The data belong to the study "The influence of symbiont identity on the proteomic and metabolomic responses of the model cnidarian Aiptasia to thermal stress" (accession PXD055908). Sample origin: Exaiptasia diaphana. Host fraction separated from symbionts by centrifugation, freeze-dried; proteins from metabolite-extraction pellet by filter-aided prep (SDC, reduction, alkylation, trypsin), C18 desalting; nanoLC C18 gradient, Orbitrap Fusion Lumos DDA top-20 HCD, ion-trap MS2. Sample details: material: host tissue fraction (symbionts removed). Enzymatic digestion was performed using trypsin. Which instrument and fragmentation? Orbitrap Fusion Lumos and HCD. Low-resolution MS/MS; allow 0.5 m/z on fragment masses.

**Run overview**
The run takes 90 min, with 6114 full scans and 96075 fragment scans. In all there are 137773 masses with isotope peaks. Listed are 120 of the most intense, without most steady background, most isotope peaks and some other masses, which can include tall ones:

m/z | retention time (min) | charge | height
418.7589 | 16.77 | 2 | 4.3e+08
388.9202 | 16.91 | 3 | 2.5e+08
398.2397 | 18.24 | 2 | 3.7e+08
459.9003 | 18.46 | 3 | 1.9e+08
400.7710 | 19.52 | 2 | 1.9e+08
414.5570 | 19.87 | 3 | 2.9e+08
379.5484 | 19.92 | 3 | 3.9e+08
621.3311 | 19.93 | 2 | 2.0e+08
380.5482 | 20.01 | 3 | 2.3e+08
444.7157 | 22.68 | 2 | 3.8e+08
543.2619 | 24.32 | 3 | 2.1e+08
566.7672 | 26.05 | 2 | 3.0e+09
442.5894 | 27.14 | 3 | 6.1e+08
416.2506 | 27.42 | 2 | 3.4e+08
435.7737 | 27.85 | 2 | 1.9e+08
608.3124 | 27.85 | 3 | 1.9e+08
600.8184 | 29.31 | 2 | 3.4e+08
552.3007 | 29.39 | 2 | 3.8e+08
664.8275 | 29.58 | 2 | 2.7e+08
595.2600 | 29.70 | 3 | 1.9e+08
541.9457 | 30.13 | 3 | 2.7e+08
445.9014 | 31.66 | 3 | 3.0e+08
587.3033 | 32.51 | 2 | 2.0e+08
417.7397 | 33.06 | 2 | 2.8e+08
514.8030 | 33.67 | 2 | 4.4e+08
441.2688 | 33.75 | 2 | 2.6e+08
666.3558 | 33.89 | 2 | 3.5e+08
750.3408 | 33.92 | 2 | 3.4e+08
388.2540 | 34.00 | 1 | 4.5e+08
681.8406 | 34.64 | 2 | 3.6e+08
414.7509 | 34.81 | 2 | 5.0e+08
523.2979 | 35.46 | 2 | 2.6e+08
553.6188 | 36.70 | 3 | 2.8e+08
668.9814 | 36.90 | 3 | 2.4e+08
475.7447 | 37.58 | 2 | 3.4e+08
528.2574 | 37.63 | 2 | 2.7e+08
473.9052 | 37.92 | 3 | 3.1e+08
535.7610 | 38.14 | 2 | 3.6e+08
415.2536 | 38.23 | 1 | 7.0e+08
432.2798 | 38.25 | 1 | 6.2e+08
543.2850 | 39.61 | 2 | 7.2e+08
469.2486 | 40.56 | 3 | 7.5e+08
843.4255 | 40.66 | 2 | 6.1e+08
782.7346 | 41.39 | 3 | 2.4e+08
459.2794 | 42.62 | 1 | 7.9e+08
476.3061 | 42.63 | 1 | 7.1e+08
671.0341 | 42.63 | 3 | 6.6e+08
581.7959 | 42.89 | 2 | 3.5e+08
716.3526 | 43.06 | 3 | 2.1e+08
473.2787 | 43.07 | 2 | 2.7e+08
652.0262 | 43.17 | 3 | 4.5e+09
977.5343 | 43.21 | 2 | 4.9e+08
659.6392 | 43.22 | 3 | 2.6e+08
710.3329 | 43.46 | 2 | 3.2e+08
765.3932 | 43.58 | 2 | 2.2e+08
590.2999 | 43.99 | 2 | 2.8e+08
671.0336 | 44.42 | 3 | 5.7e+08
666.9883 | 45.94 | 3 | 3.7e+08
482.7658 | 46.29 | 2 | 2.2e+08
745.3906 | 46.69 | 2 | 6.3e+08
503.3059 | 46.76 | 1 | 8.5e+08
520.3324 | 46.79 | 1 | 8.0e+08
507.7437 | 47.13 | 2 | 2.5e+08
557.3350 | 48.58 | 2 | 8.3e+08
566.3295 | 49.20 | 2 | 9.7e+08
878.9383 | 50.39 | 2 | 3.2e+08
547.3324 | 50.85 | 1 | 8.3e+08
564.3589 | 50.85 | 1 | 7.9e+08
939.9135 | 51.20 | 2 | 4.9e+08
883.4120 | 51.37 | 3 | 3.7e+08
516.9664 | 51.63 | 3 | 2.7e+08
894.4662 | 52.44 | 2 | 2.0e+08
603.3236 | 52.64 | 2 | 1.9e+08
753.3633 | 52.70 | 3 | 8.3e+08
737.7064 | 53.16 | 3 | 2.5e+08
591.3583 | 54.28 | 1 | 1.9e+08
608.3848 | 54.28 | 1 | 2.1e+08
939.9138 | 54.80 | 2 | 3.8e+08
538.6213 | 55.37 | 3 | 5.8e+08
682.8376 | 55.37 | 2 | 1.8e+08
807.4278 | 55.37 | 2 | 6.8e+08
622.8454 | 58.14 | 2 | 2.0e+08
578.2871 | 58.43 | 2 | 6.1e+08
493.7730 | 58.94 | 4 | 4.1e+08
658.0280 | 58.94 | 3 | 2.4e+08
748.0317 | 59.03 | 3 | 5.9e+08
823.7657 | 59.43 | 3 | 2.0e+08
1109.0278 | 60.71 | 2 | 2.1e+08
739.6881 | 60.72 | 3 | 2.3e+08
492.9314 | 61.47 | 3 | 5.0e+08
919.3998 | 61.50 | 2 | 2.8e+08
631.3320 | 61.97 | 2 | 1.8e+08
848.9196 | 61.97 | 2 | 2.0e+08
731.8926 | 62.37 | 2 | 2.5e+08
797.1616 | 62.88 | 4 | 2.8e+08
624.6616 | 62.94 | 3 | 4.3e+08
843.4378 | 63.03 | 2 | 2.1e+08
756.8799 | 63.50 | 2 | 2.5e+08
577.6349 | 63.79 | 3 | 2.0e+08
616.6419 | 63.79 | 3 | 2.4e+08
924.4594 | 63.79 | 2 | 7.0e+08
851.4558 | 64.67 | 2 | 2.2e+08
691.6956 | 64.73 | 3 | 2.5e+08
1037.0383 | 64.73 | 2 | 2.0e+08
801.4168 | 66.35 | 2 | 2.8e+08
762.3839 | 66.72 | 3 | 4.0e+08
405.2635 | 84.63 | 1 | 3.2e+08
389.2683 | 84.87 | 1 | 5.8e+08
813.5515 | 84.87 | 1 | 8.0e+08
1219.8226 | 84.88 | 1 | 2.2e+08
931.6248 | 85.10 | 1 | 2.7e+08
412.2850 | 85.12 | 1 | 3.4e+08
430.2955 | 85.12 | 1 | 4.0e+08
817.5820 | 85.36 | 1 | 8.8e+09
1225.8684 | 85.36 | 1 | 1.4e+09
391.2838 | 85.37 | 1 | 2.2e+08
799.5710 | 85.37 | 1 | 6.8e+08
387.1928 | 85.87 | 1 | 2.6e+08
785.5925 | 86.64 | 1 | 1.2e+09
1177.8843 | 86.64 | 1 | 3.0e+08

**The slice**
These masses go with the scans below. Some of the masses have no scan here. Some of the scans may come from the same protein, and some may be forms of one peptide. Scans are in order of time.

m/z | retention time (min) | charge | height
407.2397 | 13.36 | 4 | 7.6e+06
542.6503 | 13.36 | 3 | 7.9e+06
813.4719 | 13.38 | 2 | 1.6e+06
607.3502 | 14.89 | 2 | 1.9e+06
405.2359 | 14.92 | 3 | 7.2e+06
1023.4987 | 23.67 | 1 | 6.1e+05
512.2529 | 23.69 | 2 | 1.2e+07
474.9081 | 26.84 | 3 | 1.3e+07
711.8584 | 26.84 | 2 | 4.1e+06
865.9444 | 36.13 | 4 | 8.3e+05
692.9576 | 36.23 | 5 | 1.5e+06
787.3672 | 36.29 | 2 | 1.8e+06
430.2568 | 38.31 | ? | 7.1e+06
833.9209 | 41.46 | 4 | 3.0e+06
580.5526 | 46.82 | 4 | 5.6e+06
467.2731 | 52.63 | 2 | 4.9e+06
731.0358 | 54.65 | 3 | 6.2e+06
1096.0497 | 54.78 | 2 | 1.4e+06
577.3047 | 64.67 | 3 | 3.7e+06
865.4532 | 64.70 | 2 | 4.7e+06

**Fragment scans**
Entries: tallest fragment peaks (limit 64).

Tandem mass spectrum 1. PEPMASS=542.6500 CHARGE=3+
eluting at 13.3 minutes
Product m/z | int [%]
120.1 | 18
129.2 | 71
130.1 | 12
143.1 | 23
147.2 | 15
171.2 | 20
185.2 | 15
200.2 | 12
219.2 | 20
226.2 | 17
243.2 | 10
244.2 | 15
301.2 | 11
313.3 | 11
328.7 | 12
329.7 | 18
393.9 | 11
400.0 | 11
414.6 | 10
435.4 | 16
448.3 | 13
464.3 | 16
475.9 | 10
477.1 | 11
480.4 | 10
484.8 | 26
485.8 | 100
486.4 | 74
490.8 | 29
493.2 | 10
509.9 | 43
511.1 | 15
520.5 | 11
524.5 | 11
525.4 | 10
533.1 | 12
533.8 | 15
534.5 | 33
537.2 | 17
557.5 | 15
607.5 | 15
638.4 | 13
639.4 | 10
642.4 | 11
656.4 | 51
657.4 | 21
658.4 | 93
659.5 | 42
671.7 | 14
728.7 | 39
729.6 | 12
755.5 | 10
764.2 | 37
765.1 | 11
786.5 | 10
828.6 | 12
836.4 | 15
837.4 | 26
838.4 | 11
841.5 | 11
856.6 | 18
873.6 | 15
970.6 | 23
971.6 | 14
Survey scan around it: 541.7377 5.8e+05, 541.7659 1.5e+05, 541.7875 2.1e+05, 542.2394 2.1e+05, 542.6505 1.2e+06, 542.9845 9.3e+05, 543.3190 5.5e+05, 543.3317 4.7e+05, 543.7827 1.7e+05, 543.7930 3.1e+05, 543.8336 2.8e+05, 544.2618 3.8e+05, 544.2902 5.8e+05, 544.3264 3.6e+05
Ions assigned: y1 (147.2), y2 (244.2), y3 (301.2), y4 (448.3), y6 (658.4), y7 (786.5), y8 (873.6), y9 (970.6), y9++ (485.8), y11++ (607.5), y12++ (671.7), y13++ (728.7), y14++ (764.2), y14+++ (509.9), b2 (171.2), b6 (656.4), b6++ (328.7), b9++ (484.8), y1-H2O (129.2), y2-H2O (226.2), y10-H2O++ (534.5), b6-H2O (638.4), a2 or b3++ (143.1), y7++ or b11+++ (393.9), immonium F (120.1), b6 isotope (657.4), y6 isotope (659.5), y9 isotope (971.6)
Suggested sequence: VANKKDPSKPLFGPK (near certain, 99%)
Source protein: Calponin-homology (CH) domain-containing protein (A0A913Y770)

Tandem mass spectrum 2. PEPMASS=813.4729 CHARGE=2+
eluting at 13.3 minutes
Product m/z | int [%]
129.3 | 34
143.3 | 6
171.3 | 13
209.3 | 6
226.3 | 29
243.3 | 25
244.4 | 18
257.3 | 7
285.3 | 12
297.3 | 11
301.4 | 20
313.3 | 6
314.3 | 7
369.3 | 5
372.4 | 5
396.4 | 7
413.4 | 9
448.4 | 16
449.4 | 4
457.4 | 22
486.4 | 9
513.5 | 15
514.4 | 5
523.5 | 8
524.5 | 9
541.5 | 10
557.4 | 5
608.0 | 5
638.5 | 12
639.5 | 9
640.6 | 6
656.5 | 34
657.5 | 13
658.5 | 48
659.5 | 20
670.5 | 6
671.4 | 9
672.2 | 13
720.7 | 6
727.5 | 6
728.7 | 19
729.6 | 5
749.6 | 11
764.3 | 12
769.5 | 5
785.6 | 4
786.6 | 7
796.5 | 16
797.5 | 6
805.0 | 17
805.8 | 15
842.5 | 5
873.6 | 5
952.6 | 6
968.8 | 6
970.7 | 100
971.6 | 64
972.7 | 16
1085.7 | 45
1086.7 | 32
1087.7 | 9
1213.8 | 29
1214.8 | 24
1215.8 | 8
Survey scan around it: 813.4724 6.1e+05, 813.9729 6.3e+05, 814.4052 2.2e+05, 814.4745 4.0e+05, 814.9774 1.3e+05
Same neutral mass as scan 1, at another charge and at about the same time. Shared peaks include that scan's y4, y6, y7, y8, y9, y12++, y13++ and y14++.
Ions assigned: y3 (301.4), y4 (448.4), y6 (658.5), y7 (786.6), y8 (873.6), y9 (970.7), y10 (1085.7), y11 (1213.8), y12++ (671.4), y13++ (728.7), y14++ (764.3), b2 (171.3), b3 (285.3), b4 (413.4), b5 (541.5), b6 (656.5), b9 (968.8), y1-H2O (129.3), y2-H2O (226.3), y7-NH3 (769.5), y9-H2O (952.6), b4-NH3 (396.4), b5-H2O (523.5), b5-NH3 (524.5), b6-H2O (638.5), a2 (143.3), a3 (257.3), a5 (513.5), y4 isotope (449.4), b6 isotope (657.5), y6 isotope (659.5), y9 isotope (971.6), y10 isotope (1086.7), y11 isotope (1214.8)
Suggested sequence: VANKKDPSKPLFGPK (near certain, 99%)
Source protein: Calponin-homology (CH) domain-containing protein (A0A913Y770)

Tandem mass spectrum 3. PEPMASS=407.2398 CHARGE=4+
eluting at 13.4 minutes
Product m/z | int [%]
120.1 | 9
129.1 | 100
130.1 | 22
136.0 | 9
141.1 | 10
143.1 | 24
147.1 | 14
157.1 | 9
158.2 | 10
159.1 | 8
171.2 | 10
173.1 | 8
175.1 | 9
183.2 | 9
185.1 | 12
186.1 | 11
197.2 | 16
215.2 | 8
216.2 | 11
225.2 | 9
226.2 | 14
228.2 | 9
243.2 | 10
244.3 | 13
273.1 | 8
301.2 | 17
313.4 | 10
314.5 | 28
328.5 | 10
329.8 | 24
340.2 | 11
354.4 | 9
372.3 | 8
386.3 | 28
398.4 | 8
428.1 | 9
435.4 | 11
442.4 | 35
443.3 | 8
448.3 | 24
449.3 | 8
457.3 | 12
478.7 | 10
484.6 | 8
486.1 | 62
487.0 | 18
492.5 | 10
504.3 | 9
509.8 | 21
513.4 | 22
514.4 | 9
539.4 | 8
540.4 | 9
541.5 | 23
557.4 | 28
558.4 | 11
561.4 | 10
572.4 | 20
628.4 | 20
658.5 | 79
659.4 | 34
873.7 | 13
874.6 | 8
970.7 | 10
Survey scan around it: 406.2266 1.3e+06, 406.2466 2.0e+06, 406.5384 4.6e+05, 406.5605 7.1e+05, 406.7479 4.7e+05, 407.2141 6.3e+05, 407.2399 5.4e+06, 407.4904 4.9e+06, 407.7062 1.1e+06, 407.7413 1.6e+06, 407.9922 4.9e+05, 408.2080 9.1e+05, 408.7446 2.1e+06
Same neutral mass as scan 2, at another charge and at about the same time. The peaks in common include scan 2's b2, b5, y3, y4, y6, y8 and y9.
Ions assigned: y1 (147.1), y2 (244.3), y3 (301.2), y4 (448.3), y5 (561.4), y6 (658.5), y6++ (329.8), y8 (873.7), y9 (970.7), b2 (171.2), b5 (541.5), y1-H2O (129.1), y2-H2O (226.2), a5 (513.4), a6 (628.4), a2 or b3++ (143.1), y9++ or y13+++ (486.1), immonium F (120.1), y4 isotope (449.3), y6 isotope (659.4), y8 isotope (874.6)
Suggested sequence: VANKKDPSKPLFGPK (near certain, 99%)
Source protein: Calponin-homology (CH) domain-containing protein (A0A913Y770)

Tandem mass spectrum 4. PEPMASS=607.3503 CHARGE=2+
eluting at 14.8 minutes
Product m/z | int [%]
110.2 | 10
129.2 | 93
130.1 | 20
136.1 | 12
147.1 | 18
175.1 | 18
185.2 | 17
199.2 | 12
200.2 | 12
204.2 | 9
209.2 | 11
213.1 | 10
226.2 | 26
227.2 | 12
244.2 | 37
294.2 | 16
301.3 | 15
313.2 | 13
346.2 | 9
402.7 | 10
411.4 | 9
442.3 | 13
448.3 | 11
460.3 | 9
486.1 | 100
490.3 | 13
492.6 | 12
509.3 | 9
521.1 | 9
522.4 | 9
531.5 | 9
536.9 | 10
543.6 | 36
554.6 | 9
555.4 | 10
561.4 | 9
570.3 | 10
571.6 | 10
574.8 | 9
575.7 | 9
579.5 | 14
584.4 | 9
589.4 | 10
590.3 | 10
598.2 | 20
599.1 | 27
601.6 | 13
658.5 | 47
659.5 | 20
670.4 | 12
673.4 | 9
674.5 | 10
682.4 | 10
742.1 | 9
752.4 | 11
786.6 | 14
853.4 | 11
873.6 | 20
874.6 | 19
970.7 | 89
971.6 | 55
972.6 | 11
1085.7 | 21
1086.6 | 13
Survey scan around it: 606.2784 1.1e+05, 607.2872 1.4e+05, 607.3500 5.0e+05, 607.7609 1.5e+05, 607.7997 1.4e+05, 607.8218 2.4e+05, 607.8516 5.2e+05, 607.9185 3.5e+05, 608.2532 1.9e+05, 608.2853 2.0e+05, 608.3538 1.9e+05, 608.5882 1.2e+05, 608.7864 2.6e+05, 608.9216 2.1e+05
Compared with scan 1, this peptide measures about 412.24 Da lighter. Recurring here: that scan's y1, y3, y4, y6, y7, y8 and y9.
Ions assigned: y1 (147.1), y3 (301.3), y4 (448.3), y5 (561.4), y6 (658.5), y7 (786.6), y8 (873.6), y9 (970.7), y10 (1085.7), y10++ (543.6), y1-H2O (129.2), a3 (313.2), b2-H2O or y2-H2O (226.2), y2 or b2 (244.2), y9++ or b9++ (486.1), y6 isotope (659.5), y9 isotope (971.6), y10 isotope (1086.6)
Suggested sequence: KDPSKPLFGPK (near certain, 99%)
Source protein: Calponin-homology (CH) domain-containing protein (A0A913Y770)

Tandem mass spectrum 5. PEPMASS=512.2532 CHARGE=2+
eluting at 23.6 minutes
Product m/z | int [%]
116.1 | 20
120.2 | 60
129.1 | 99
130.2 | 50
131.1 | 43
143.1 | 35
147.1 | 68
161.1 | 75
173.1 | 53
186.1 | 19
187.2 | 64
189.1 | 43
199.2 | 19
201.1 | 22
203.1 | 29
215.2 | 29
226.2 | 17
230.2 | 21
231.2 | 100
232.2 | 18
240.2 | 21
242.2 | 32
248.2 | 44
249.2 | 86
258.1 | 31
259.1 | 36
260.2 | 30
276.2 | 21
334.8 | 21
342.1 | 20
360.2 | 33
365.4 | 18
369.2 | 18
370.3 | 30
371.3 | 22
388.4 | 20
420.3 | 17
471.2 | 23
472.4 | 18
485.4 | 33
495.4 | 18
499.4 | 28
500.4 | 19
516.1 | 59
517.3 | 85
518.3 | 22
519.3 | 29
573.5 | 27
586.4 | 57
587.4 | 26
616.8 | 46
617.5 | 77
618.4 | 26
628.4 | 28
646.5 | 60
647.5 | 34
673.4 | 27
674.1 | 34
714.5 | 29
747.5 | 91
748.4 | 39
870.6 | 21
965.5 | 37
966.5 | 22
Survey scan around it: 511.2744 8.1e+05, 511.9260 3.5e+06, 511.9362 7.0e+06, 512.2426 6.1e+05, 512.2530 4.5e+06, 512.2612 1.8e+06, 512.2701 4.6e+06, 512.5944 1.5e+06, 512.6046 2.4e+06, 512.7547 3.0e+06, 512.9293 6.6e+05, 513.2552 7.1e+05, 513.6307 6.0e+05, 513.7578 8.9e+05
Ions assigned: y1 (147.1), y3 (388.4), y4 (517.3), y5 (646.5), y6 (747.5), y1-H2O (129.1), y2-H2O (242.2), y3-H2O (370.3), y4-H2O (499.4), y5-H2O (628.4), b3-H2O (360.2), a2 (249.2), b2-H2O or y4++ (259.1), immonium F (120.2), y4 isotope (518.3), y6 isotope (748.4)
Suggested sequence: EFTEEQLK (near certain, 99%)
Source protein: Calponin-homology (CH) domain-containing protein (A0A913Y770)

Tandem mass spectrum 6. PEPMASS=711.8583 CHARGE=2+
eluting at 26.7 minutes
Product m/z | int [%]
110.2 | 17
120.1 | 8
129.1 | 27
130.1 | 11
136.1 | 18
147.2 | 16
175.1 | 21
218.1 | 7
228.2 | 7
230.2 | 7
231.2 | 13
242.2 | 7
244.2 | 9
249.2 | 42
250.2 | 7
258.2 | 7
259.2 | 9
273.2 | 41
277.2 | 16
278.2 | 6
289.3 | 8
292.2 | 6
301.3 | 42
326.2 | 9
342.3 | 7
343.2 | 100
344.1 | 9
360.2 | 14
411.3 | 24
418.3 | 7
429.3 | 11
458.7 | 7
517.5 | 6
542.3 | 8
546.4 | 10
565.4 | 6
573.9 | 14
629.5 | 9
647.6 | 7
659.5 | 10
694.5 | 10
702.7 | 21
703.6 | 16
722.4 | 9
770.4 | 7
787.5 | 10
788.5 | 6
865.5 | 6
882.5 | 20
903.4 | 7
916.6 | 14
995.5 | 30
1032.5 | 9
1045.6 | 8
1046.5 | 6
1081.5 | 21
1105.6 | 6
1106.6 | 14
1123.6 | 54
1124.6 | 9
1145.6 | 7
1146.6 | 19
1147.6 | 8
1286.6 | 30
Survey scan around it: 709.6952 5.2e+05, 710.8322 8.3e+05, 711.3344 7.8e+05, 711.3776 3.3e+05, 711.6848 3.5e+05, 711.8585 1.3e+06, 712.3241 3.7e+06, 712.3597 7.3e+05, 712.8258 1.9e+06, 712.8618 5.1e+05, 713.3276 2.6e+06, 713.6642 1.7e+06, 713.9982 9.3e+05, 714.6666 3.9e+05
Against scan 5, this peptide measures about 399.21 Da heavier. Shared peaks include that scan's y1. Shifted by that mass: that scan's y3 to 787.5 (y7 here), y4 to 916.6 (y8 here), y5 to 1045.6 (y9 here), y6 to 1146.6 (y10 here).
Ions assigned: y1 (147.2), y2 (218.1), y3 (289.3), y4 (418.3), y5 (546.4), y6 (659.5), y7 (787.5), y8 (916.6), y9 (1045.6), y10 (1146.6), y10++ (573.9), y11++ (647.6), b2 (277.2), y1-H2O (129.1), y7-NH3 (770.4), b2-H2O (259.2), b3-H2O (360.2), a2 (249.2), a9 (1106.6), prec-H2O++ (702.7), immonium F (120.1), y7 isotope (788.5), y9 isotope (1046.5), y10 isotope (1147.6)
Suggested sequence: EFTEEQLKEAAK (near certain, 99%)
Source protein: Calponin-homology (CH) domain-containing protein (A0A913Y770)

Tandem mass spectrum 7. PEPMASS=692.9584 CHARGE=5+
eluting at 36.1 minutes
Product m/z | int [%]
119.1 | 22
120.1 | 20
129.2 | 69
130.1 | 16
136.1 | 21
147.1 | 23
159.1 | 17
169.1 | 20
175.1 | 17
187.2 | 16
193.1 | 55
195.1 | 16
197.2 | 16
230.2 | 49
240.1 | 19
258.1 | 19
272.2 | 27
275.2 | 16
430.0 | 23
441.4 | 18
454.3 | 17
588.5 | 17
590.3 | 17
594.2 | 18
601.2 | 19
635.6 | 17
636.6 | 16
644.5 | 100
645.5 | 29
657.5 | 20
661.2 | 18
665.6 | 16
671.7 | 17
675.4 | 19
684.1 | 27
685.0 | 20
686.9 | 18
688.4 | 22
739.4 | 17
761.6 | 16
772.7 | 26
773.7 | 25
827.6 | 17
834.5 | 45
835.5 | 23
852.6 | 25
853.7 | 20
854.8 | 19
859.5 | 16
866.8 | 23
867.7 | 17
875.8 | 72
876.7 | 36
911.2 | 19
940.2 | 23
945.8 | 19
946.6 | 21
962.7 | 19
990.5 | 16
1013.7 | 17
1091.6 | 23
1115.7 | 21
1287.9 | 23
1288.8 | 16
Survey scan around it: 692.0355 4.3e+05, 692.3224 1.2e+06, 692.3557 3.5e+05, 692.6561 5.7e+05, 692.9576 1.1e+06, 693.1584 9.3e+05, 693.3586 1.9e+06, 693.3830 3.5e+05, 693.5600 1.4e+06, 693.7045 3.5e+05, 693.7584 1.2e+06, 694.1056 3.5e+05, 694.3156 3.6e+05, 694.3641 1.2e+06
Ions assigned: y1 (147.1), y2 (275.2), y5 (590.3), y7 (834.5), y8 (962.7), y9 (1091.6), y11 (1287.9), y11++ (644.5), b2 (230.2), b7 (688.4), y1-H2O (129.2), immonium F (120.1), y7 isotope (835.5), y11 isotope (1288.8)
Suggested sequence: TQTGANDKPTKDVTIADC(+57.02)GSLPVEKPFSVEKK (very likely, 90%)
Source protein: Peptidyl-prolyl cis-trans isomerase (A0A913XIF2)

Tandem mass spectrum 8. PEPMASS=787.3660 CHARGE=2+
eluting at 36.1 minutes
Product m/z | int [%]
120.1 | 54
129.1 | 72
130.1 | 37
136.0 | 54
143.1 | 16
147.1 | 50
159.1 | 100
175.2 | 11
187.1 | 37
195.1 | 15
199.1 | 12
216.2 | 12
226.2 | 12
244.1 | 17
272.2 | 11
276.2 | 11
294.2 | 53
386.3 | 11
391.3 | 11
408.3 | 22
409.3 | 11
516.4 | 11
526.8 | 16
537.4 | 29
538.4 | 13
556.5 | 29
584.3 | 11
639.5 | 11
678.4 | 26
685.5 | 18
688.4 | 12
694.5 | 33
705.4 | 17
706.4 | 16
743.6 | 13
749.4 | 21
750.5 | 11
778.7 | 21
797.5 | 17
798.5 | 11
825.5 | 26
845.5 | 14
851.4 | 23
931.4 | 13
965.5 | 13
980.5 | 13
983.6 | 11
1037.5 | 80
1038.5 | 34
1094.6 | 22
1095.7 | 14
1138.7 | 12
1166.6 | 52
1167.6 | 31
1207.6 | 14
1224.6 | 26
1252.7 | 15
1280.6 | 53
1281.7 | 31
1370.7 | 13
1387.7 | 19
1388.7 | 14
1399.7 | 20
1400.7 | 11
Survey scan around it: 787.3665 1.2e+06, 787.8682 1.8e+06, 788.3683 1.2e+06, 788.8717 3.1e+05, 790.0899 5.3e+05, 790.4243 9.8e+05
Ions assigned: y1 (147.1), y2 (294.2), y3 (408.3), y4 (537.4), y6 (749.4), y8++ (526.8), y9 (1167.6), y10 (1224.6), y11 (1387.7), y11++ (694.5), b2 (187.1), b6 (678.4), b7 (825.5), b9 (1037.5), b10 (1166.6), b11 (1280.6), y1-H2O (129.1), y2-H2O (276.2), y3-NH3 (391.3), y10-NH3 (1207.6), y11-NH3 (1370.7), a2 (159.1), a7 (797.5), a12 (1399.7), y9++ or b10++ (584.3), prec-H2O++ (778.7), immonium F (120.1), immonium Y (136.0), y4 isotope (538.4), y6 isotope (750.5), b9 isotope (1038.5), b11 isotope (1281.7), y11 isotope (1388.7)
Suggested sequence: SVYGDRFPDENFK (near certain, 99%)
Source protein: Peptidyl-prolyl cis-trans isomerase (A0A913XIF2)

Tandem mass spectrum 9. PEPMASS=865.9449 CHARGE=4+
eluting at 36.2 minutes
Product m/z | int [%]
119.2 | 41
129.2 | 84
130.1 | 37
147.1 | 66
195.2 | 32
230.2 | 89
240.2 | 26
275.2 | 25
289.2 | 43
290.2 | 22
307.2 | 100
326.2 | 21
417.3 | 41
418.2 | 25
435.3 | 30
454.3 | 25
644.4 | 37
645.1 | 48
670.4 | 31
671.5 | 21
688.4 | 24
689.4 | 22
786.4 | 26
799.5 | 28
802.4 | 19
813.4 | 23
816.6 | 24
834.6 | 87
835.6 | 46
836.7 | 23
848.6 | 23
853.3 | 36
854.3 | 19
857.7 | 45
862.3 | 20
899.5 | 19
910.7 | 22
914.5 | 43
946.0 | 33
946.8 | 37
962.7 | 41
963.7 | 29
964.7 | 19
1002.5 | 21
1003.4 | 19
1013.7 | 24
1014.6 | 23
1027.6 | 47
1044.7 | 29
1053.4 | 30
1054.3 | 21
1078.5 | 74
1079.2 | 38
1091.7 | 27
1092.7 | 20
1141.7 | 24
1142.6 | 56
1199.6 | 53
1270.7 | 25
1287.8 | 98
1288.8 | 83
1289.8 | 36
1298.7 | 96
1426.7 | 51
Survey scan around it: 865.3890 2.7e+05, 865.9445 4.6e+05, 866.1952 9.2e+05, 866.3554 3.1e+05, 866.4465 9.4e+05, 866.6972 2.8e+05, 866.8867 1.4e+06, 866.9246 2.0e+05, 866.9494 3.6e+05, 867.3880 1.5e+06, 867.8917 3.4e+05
Same neutral mass as scan 7, in a different charge state and at about the same time. Recurring here: scan 7's b7, y1, y2, y7, y8, y9, y11 and y11++.
Ions assigned: y1 (147.1), y2 (275.2), y7 (834.6), y8 (962.7), y9 (1091.7), y11 (1287.8), y11++ (644.4), y16++ (910.7), y17++ (946.0), y18++ (1002.5), y19++ (1053.4), b2 (230.2), b7 (688.4), b11 (1142.6), y1-H2O (129.2), y11-NH3 (1270.7), y7 isotope (835.6), y8 isotope (963.7), y9 isotope (1092.7), y11 isotope (1288.8)
Suggested sequence: TQTGANDKPTKDVTIADC(+57.02)GSLPVEKPFSVEKK (near certain, 99%)
Source protein: Peptidyl-prolyl cis-trans isomerase (A0A913XIF2)

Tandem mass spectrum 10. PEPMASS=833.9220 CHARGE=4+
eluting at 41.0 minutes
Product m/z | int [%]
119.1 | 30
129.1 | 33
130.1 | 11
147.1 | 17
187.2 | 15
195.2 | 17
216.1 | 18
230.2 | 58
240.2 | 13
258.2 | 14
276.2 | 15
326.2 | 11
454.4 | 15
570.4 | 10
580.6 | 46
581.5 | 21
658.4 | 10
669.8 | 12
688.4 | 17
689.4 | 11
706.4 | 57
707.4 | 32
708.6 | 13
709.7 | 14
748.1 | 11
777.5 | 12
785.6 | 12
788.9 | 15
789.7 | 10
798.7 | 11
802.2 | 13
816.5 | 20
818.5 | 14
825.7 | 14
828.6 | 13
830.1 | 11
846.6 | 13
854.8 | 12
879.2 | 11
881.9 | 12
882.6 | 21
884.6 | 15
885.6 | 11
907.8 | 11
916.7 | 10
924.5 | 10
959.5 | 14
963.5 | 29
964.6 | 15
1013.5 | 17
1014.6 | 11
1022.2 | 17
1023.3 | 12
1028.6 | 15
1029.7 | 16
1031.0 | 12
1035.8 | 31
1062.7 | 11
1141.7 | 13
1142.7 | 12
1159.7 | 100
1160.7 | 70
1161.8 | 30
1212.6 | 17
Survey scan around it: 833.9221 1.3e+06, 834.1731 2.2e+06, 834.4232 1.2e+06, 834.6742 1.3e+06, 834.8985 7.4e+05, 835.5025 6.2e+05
Against scan 9, this peptide measures about 128.09 Da lighter. Recurring here: scan 9's b2 and y1. Shifted by that mass, divided by the ion's charge: scan 9's y7 to 706.4 (y6 here), y9 to 963.5 (y8 here), y11 to 1159.7 (y10 here), y11++ to 580.6 (y10++ here), y16++ to 846.6 (y15++ here).
Ions assigned: y1 (147.1), y2 (276.2), y6 (706.4), y8 (963.5), y9 (1062.7), y10 (1159.7), y10++ (580.6), y15++ (846.6), b2 (230.2), b17++ (879.2), b20++ (1031.0), y1-H2O (129.1), y2-H2O (258.2), y10-H2O (1141.7), b20-H2O++ (1022.2), b7 or y6-H2O (688.4), b8 or y7-H2O (816.5), y6 isotope (707.4), y8 isotope (964.6), y10 isotope (1160.7)
Suggested sequence: TQTGANDKPTKDVTIADC(+57.02)GSLPVEKPFSVEK (near certain, 99%)
Source protein: Peptidyl-prolyl cis-trans isomerase (A0A913XIF2)

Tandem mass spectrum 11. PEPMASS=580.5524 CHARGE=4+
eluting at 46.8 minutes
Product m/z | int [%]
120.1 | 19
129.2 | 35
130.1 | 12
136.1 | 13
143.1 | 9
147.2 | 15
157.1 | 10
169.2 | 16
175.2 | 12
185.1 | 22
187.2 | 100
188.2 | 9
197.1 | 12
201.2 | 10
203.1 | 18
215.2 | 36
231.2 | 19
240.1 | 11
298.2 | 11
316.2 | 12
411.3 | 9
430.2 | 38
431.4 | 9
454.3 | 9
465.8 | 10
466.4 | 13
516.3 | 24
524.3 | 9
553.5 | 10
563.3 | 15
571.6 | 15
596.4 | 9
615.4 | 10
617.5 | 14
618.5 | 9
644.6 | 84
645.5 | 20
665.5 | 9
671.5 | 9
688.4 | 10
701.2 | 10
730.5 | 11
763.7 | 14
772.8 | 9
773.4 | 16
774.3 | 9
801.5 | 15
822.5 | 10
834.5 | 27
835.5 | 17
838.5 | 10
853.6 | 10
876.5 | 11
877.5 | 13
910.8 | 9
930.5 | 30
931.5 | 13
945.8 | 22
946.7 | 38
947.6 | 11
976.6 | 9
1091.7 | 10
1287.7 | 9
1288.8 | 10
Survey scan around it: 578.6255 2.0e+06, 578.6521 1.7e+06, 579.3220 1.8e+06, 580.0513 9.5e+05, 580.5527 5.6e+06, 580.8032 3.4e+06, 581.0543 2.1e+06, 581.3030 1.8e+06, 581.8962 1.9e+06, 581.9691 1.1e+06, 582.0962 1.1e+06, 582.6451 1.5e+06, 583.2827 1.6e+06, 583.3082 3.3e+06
Relative to scan 9, the neutral mass is about 1141.57 Da lighter. The peaks in common include scan 9's y1, y7, y9, y11, y11++ and y16++.
Ions assigned: y1 (147.2), y7 (834.5), y9 (1091.7), y11 (1287.7), y11++ (644.6), y11+++ (430.2), y12++ (701.2), y14++ (773.4), y16++ (910.8), b2 (215.2), b3 (316.2), b6 (615.4), y1-H2O (129.2), b2-H2O (197.1), b3-H2O (298.2), b4-H2O (411.3), a2 (187.2), immonium F (120.1), y7 isotope (835.5)
Suggested sequence: DVTIADC(+57.02)GSLPVEKPFSVEKK (near certain, 99%)
Source protein: Peptidyl-prolyl cis-trans isomerase (A0A913XIF2)

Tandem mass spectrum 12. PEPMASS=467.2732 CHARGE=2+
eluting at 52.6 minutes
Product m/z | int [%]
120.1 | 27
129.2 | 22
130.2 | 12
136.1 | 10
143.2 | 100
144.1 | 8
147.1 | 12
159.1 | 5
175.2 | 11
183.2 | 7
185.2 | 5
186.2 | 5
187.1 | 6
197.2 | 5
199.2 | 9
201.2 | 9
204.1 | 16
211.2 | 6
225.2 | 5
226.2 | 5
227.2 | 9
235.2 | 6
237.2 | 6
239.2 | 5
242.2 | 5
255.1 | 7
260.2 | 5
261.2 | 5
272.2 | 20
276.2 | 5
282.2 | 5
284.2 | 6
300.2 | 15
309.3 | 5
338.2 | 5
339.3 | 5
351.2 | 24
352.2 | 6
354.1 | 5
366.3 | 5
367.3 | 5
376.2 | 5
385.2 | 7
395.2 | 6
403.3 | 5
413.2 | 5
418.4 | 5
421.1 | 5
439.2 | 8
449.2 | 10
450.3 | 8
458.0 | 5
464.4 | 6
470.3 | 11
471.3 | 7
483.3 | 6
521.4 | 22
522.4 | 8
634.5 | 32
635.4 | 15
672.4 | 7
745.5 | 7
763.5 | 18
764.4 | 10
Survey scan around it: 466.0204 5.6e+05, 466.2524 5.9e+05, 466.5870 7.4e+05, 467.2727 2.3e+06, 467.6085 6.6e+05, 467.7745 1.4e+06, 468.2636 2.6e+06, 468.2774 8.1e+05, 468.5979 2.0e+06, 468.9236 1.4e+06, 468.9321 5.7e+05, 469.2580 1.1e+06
Ions assigned: y1 (147.1), y2 (204.1), y3 (351.2), y4 (464.4), y5 (521.4), y6 (634.5), y7 (763.5), b2 (300.2), b3 (413.2), b4 (470.3), y1-H2O (129.2), y2-H2O (186.2), y2-NH3 (187.1), y7-H2O (745.5), b2-H2O (282.2), b3-H2O (395.2), a1 (143.2), a2 (272.2), a3 (385.2), immonium F (120.1), y3 isotope (352.2), y5 isotope (522.4), y6 isotope (635.4), y7 isotope (764.4)
Suggested sequence: (+57.02)-IEIGLFGK (very likely, 85%); else anything else (long shot, 15%)
Source protein: Peptidyl-prolyl cis-trans isomerase (A0A913XIF2)

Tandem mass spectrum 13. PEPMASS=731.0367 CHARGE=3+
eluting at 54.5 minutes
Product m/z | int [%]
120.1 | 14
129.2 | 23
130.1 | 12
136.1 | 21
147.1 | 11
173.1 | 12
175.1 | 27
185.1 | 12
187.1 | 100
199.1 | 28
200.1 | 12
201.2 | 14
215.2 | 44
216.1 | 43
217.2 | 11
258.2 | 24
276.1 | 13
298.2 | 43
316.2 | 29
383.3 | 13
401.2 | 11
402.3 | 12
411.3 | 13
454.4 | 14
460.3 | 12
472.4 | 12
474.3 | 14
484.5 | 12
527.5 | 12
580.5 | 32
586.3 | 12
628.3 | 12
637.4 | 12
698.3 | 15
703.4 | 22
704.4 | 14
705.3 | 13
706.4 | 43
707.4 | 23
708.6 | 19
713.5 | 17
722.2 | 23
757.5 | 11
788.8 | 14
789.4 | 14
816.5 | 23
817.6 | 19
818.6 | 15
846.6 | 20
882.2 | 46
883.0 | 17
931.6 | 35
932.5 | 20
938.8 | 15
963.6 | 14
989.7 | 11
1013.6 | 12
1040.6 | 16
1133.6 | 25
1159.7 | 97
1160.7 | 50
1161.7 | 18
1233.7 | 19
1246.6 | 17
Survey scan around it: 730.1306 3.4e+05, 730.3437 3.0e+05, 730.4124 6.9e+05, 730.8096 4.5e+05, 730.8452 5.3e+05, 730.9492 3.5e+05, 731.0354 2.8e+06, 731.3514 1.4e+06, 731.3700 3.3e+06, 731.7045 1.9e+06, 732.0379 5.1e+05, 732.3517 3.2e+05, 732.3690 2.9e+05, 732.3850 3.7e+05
Compared with scan 11, this peptide measures about 128.09 Da lighter. Recurring here: scan 11's b2, b3 and y1. Shifted by that mass, divided by the ion's charge: scan 11's y7 to 706.4 (y6 here), y9 to 963.6 (y8 here), y11 to 1159.7 (y10 here), y11++ to 580.5 (y10++ here), y16++ to 846.6 (y15++ here).
Ions assigned: y1 (147.1), y2 (276.1), y6 (706.4), y8 (963.6), y10 (1159.7), y10++ (580.5), y15++ (846.6), y16++ (882.2), y17++ (938.8), b2 (215.2), b3 (316.2), y1-H2O (129.2), y2-H2O (258.2), y7-H2O (816.5), b3-H2O (298.2), b4-H2O (411.3), a2 (187.1), a5 (472.4), immonium F (120.1), y6 isotope (707.4), y10 isotope (1160.7)
Suggested sequence: DVTIADC(+57.02)GSLPVEKPFSVEK (near certain, 99%)
Source protein: Peptidyl-prolyl cis-trans isomerase (A0A913XIF2)

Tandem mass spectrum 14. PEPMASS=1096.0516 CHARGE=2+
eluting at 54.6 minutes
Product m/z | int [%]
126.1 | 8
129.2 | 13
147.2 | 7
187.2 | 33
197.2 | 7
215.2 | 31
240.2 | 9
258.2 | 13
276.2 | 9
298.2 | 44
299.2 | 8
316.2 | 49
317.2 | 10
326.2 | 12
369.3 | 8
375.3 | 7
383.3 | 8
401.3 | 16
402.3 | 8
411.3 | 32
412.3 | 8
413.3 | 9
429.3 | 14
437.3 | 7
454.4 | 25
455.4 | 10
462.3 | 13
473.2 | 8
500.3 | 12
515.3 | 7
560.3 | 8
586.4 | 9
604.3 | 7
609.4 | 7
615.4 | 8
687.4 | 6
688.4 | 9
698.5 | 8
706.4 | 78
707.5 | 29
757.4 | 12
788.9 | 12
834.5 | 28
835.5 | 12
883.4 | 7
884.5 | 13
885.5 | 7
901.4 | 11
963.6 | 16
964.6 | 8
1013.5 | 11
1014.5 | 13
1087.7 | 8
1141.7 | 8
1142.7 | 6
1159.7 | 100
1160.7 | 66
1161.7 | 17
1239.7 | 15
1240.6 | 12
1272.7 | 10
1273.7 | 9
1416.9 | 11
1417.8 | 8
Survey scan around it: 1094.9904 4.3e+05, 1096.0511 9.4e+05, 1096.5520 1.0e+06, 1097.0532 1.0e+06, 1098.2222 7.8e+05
Same neutral mass as scan 13, at another charge and at about the same time. Shared peaks include scan 13's b2, b3, y1, y2, y6, y8 and y10.
Ions assigned: y1 (147.2), y2 (276.2), y3 (375.3), y4 (462.3), y5 (609.4), y6 (706.4), y7 (834.5), y8 (963.6), y10 (1159.7), y11 (1272.7), y13 (1416.9), y14++ (788.9), b2 (215.2), b3 (316.2), b4 (429.3), b5 (500.3), b6 (615.4), y1-H2O (129.2), y2-H2O (258.2), y6-H2O (688.4), y10-H2O (1141.7), b2-H2O (197.2), b3-H2O (298.2), b4-H2O (411.3), b7-H2O (757.4), b9-H2O (901.4), b10-H2O (1014.5), a2 (187.2), a4 (401.3), y6 isotope (707.5), y7 isotope (835.5), y8 isotope (964.6), y10 isotope (1160.7), y11 isotope (1273.7), y13 isotope (1417.8)
Suggested sequence: DVTIADC(+57.02)GSLPVEKPFSVEK (near certain, 99%)
Source protein: Peptidyl-prolyl cis-trans isomerase (A0A913XIF2)

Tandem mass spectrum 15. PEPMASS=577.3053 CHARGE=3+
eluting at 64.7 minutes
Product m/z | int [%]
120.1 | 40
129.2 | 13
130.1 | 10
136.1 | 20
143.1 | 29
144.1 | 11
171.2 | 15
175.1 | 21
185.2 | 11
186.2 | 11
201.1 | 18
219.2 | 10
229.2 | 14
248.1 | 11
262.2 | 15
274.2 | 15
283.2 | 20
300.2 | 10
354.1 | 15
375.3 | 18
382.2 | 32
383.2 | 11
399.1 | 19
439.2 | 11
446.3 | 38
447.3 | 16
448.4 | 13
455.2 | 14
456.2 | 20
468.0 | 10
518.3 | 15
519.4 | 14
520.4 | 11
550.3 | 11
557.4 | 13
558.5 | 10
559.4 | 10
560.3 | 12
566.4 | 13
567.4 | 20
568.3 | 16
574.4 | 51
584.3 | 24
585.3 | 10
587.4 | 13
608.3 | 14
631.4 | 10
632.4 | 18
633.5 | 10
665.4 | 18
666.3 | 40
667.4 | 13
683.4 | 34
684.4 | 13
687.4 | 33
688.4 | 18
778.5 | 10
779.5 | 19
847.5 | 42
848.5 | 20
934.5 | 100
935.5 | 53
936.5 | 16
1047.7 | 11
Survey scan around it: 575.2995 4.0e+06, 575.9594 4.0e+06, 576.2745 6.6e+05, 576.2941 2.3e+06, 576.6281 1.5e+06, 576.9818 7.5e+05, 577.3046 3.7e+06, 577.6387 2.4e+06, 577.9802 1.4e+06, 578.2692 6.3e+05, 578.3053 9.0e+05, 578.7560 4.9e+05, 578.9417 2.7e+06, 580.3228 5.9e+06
Ions assigned: y1 (175.1), y2 (262.2), y3 (375.3), y4 (446.3), y5 (574.4), y6 (687.4), y7 (847.5), y8 (934.5), y8++ (468.0), y9 (1047.7), b2 (300.2), b4 (456.2), b5 (584.3), b6 (683.4), b14++ (778.5), y5-NH3 (557.4), b2-NH3 (283.2), b3-NH3 (382.2), b4-NH3 (439.2), b6-H2O (665.4), b3 or b7++ (399.1), y12++ or b6-NH3 (666.3), b3-NH3 isotope (383.2), y4 isotope (447.3), b5 isotope (585.3), b6 isotope (684.4), y6 isotope (688.4), y7 isotope (848.5), y8 isotope (935.5)
Suggested sequence: (+57.02)-QNVGQVISC(+57.02)LQALSR (very likely, 85%); else anything else (long shot, 15%)
Source protein: Calponin-homology (CH) domain-containing protein (A0A913Y770)

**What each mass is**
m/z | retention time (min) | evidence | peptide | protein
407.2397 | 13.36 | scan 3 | VANKKDPSKPLFGPK | Calponin-homology (CH) domain-containing protein (A0A913Y770)
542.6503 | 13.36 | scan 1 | VANKKDPSKPLFGPK | Calponin-homology (CH) domain-containing protein (A0A913Y770)
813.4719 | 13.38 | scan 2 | VANKKDPSKPLFGPK | Calponin-homology (CH) domain-containing protein (A0A913Y770)
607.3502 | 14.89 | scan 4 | KDPSKPLFGPK | Calponin-homology (CH) domain-containing protein (A0A913Y770)
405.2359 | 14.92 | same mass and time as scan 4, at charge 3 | KDPSKPLFGPK | Calponin-homology (CH) domain-containing protein (A0A913Y770)
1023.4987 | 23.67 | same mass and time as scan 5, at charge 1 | EFTEEQLK | Calponin-homology (CH) domain-containing protein (A0A913Y770)
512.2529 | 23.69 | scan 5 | EFTEEQLK | Calponin-homology (CH) domain-containing protein (A0A913Y770)
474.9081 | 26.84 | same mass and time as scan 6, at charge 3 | EFTEEQLKEAAK | Calponin-homology (CH) domain-containing protein (A0A913Y770)
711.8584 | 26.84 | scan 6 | EFTEEQLKEAAK | Calponin-homology (CH) domain-containing protein (A0A913Y770)
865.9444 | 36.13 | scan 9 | TQTGANDKPTKDVTIADC(+57.02)GSLPVEKPFSVEKK | Peptidyl-prolyl cis-trans isomerase (A0A913XIF2)
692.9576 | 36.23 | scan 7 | TQTGANDKPTKDVTIADC(+57.02)GSLPVEKPFSVEKK | Peptidyl-prolyl cis-trans isomerase (A0A913XIF2)
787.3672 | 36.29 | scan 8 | SVYGDRFPDENFK | Peptidyl-prolyl cis-trans isomerase (A0A913XIF2)
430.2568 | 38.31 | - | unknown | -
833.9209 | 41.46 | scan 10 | TQTGANDKPTKDVTIADC(+57.02)GSLPVEKPFSVEK | Peptidyl-prolyl cis-trans isomerase (A0A913XIF2)
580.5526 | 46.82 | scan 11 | DVTIADC(+57.02)GSLPVEKPFSVEKK | Peptidyl-prolyl cis-trans isomerase (A0A913XIF2)
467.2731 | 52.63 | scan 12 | (+57.02)-IEIGLFGK | Peptidyl-prolyl cis-trans isomerase (A0A913XIF2)
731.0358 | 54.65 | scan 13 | DVTIADC(+57.02)GSLPVEKPFSVEK | Peptidyl-prolyl cis-trans isomerase (A0A913XIF2)
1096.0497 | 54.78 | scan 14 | DVTIADC(+57.02)GSLPVEKPFSVEK | Peptidyl-prolyl cis-trans isomerase (A0A913XIF2)
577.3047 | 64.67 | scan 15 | (+57.02)-QNVGQVISC(+57.02)LQALSR | Calponin-homology (CH) domain-containing protein (A0A913Y770)
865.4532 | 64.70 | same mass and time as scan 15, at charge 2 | (+57.02)-QNVGQVISC(+57.02)LQALSR | Calponin-homology (CH) domain-containing protein (A0A913Y770)

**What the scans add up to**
- Scans 1, 2, 3, 4, 5, 6 and 15: 5 peptides of Calponin-homology (CH) domain-containing protein (A0A913Y770). These scans cover residues 123-152 and 160-171 of its 174 residues.
- Scans 7, 8, 9, 10, 11, 12, 13 and 14: 6 peptides of Peptidyl-prolyl cis-trans isomerase (A0A913XIF2). These scans cover residues 43-50, 100-112 and 168-199 of its 202 residues.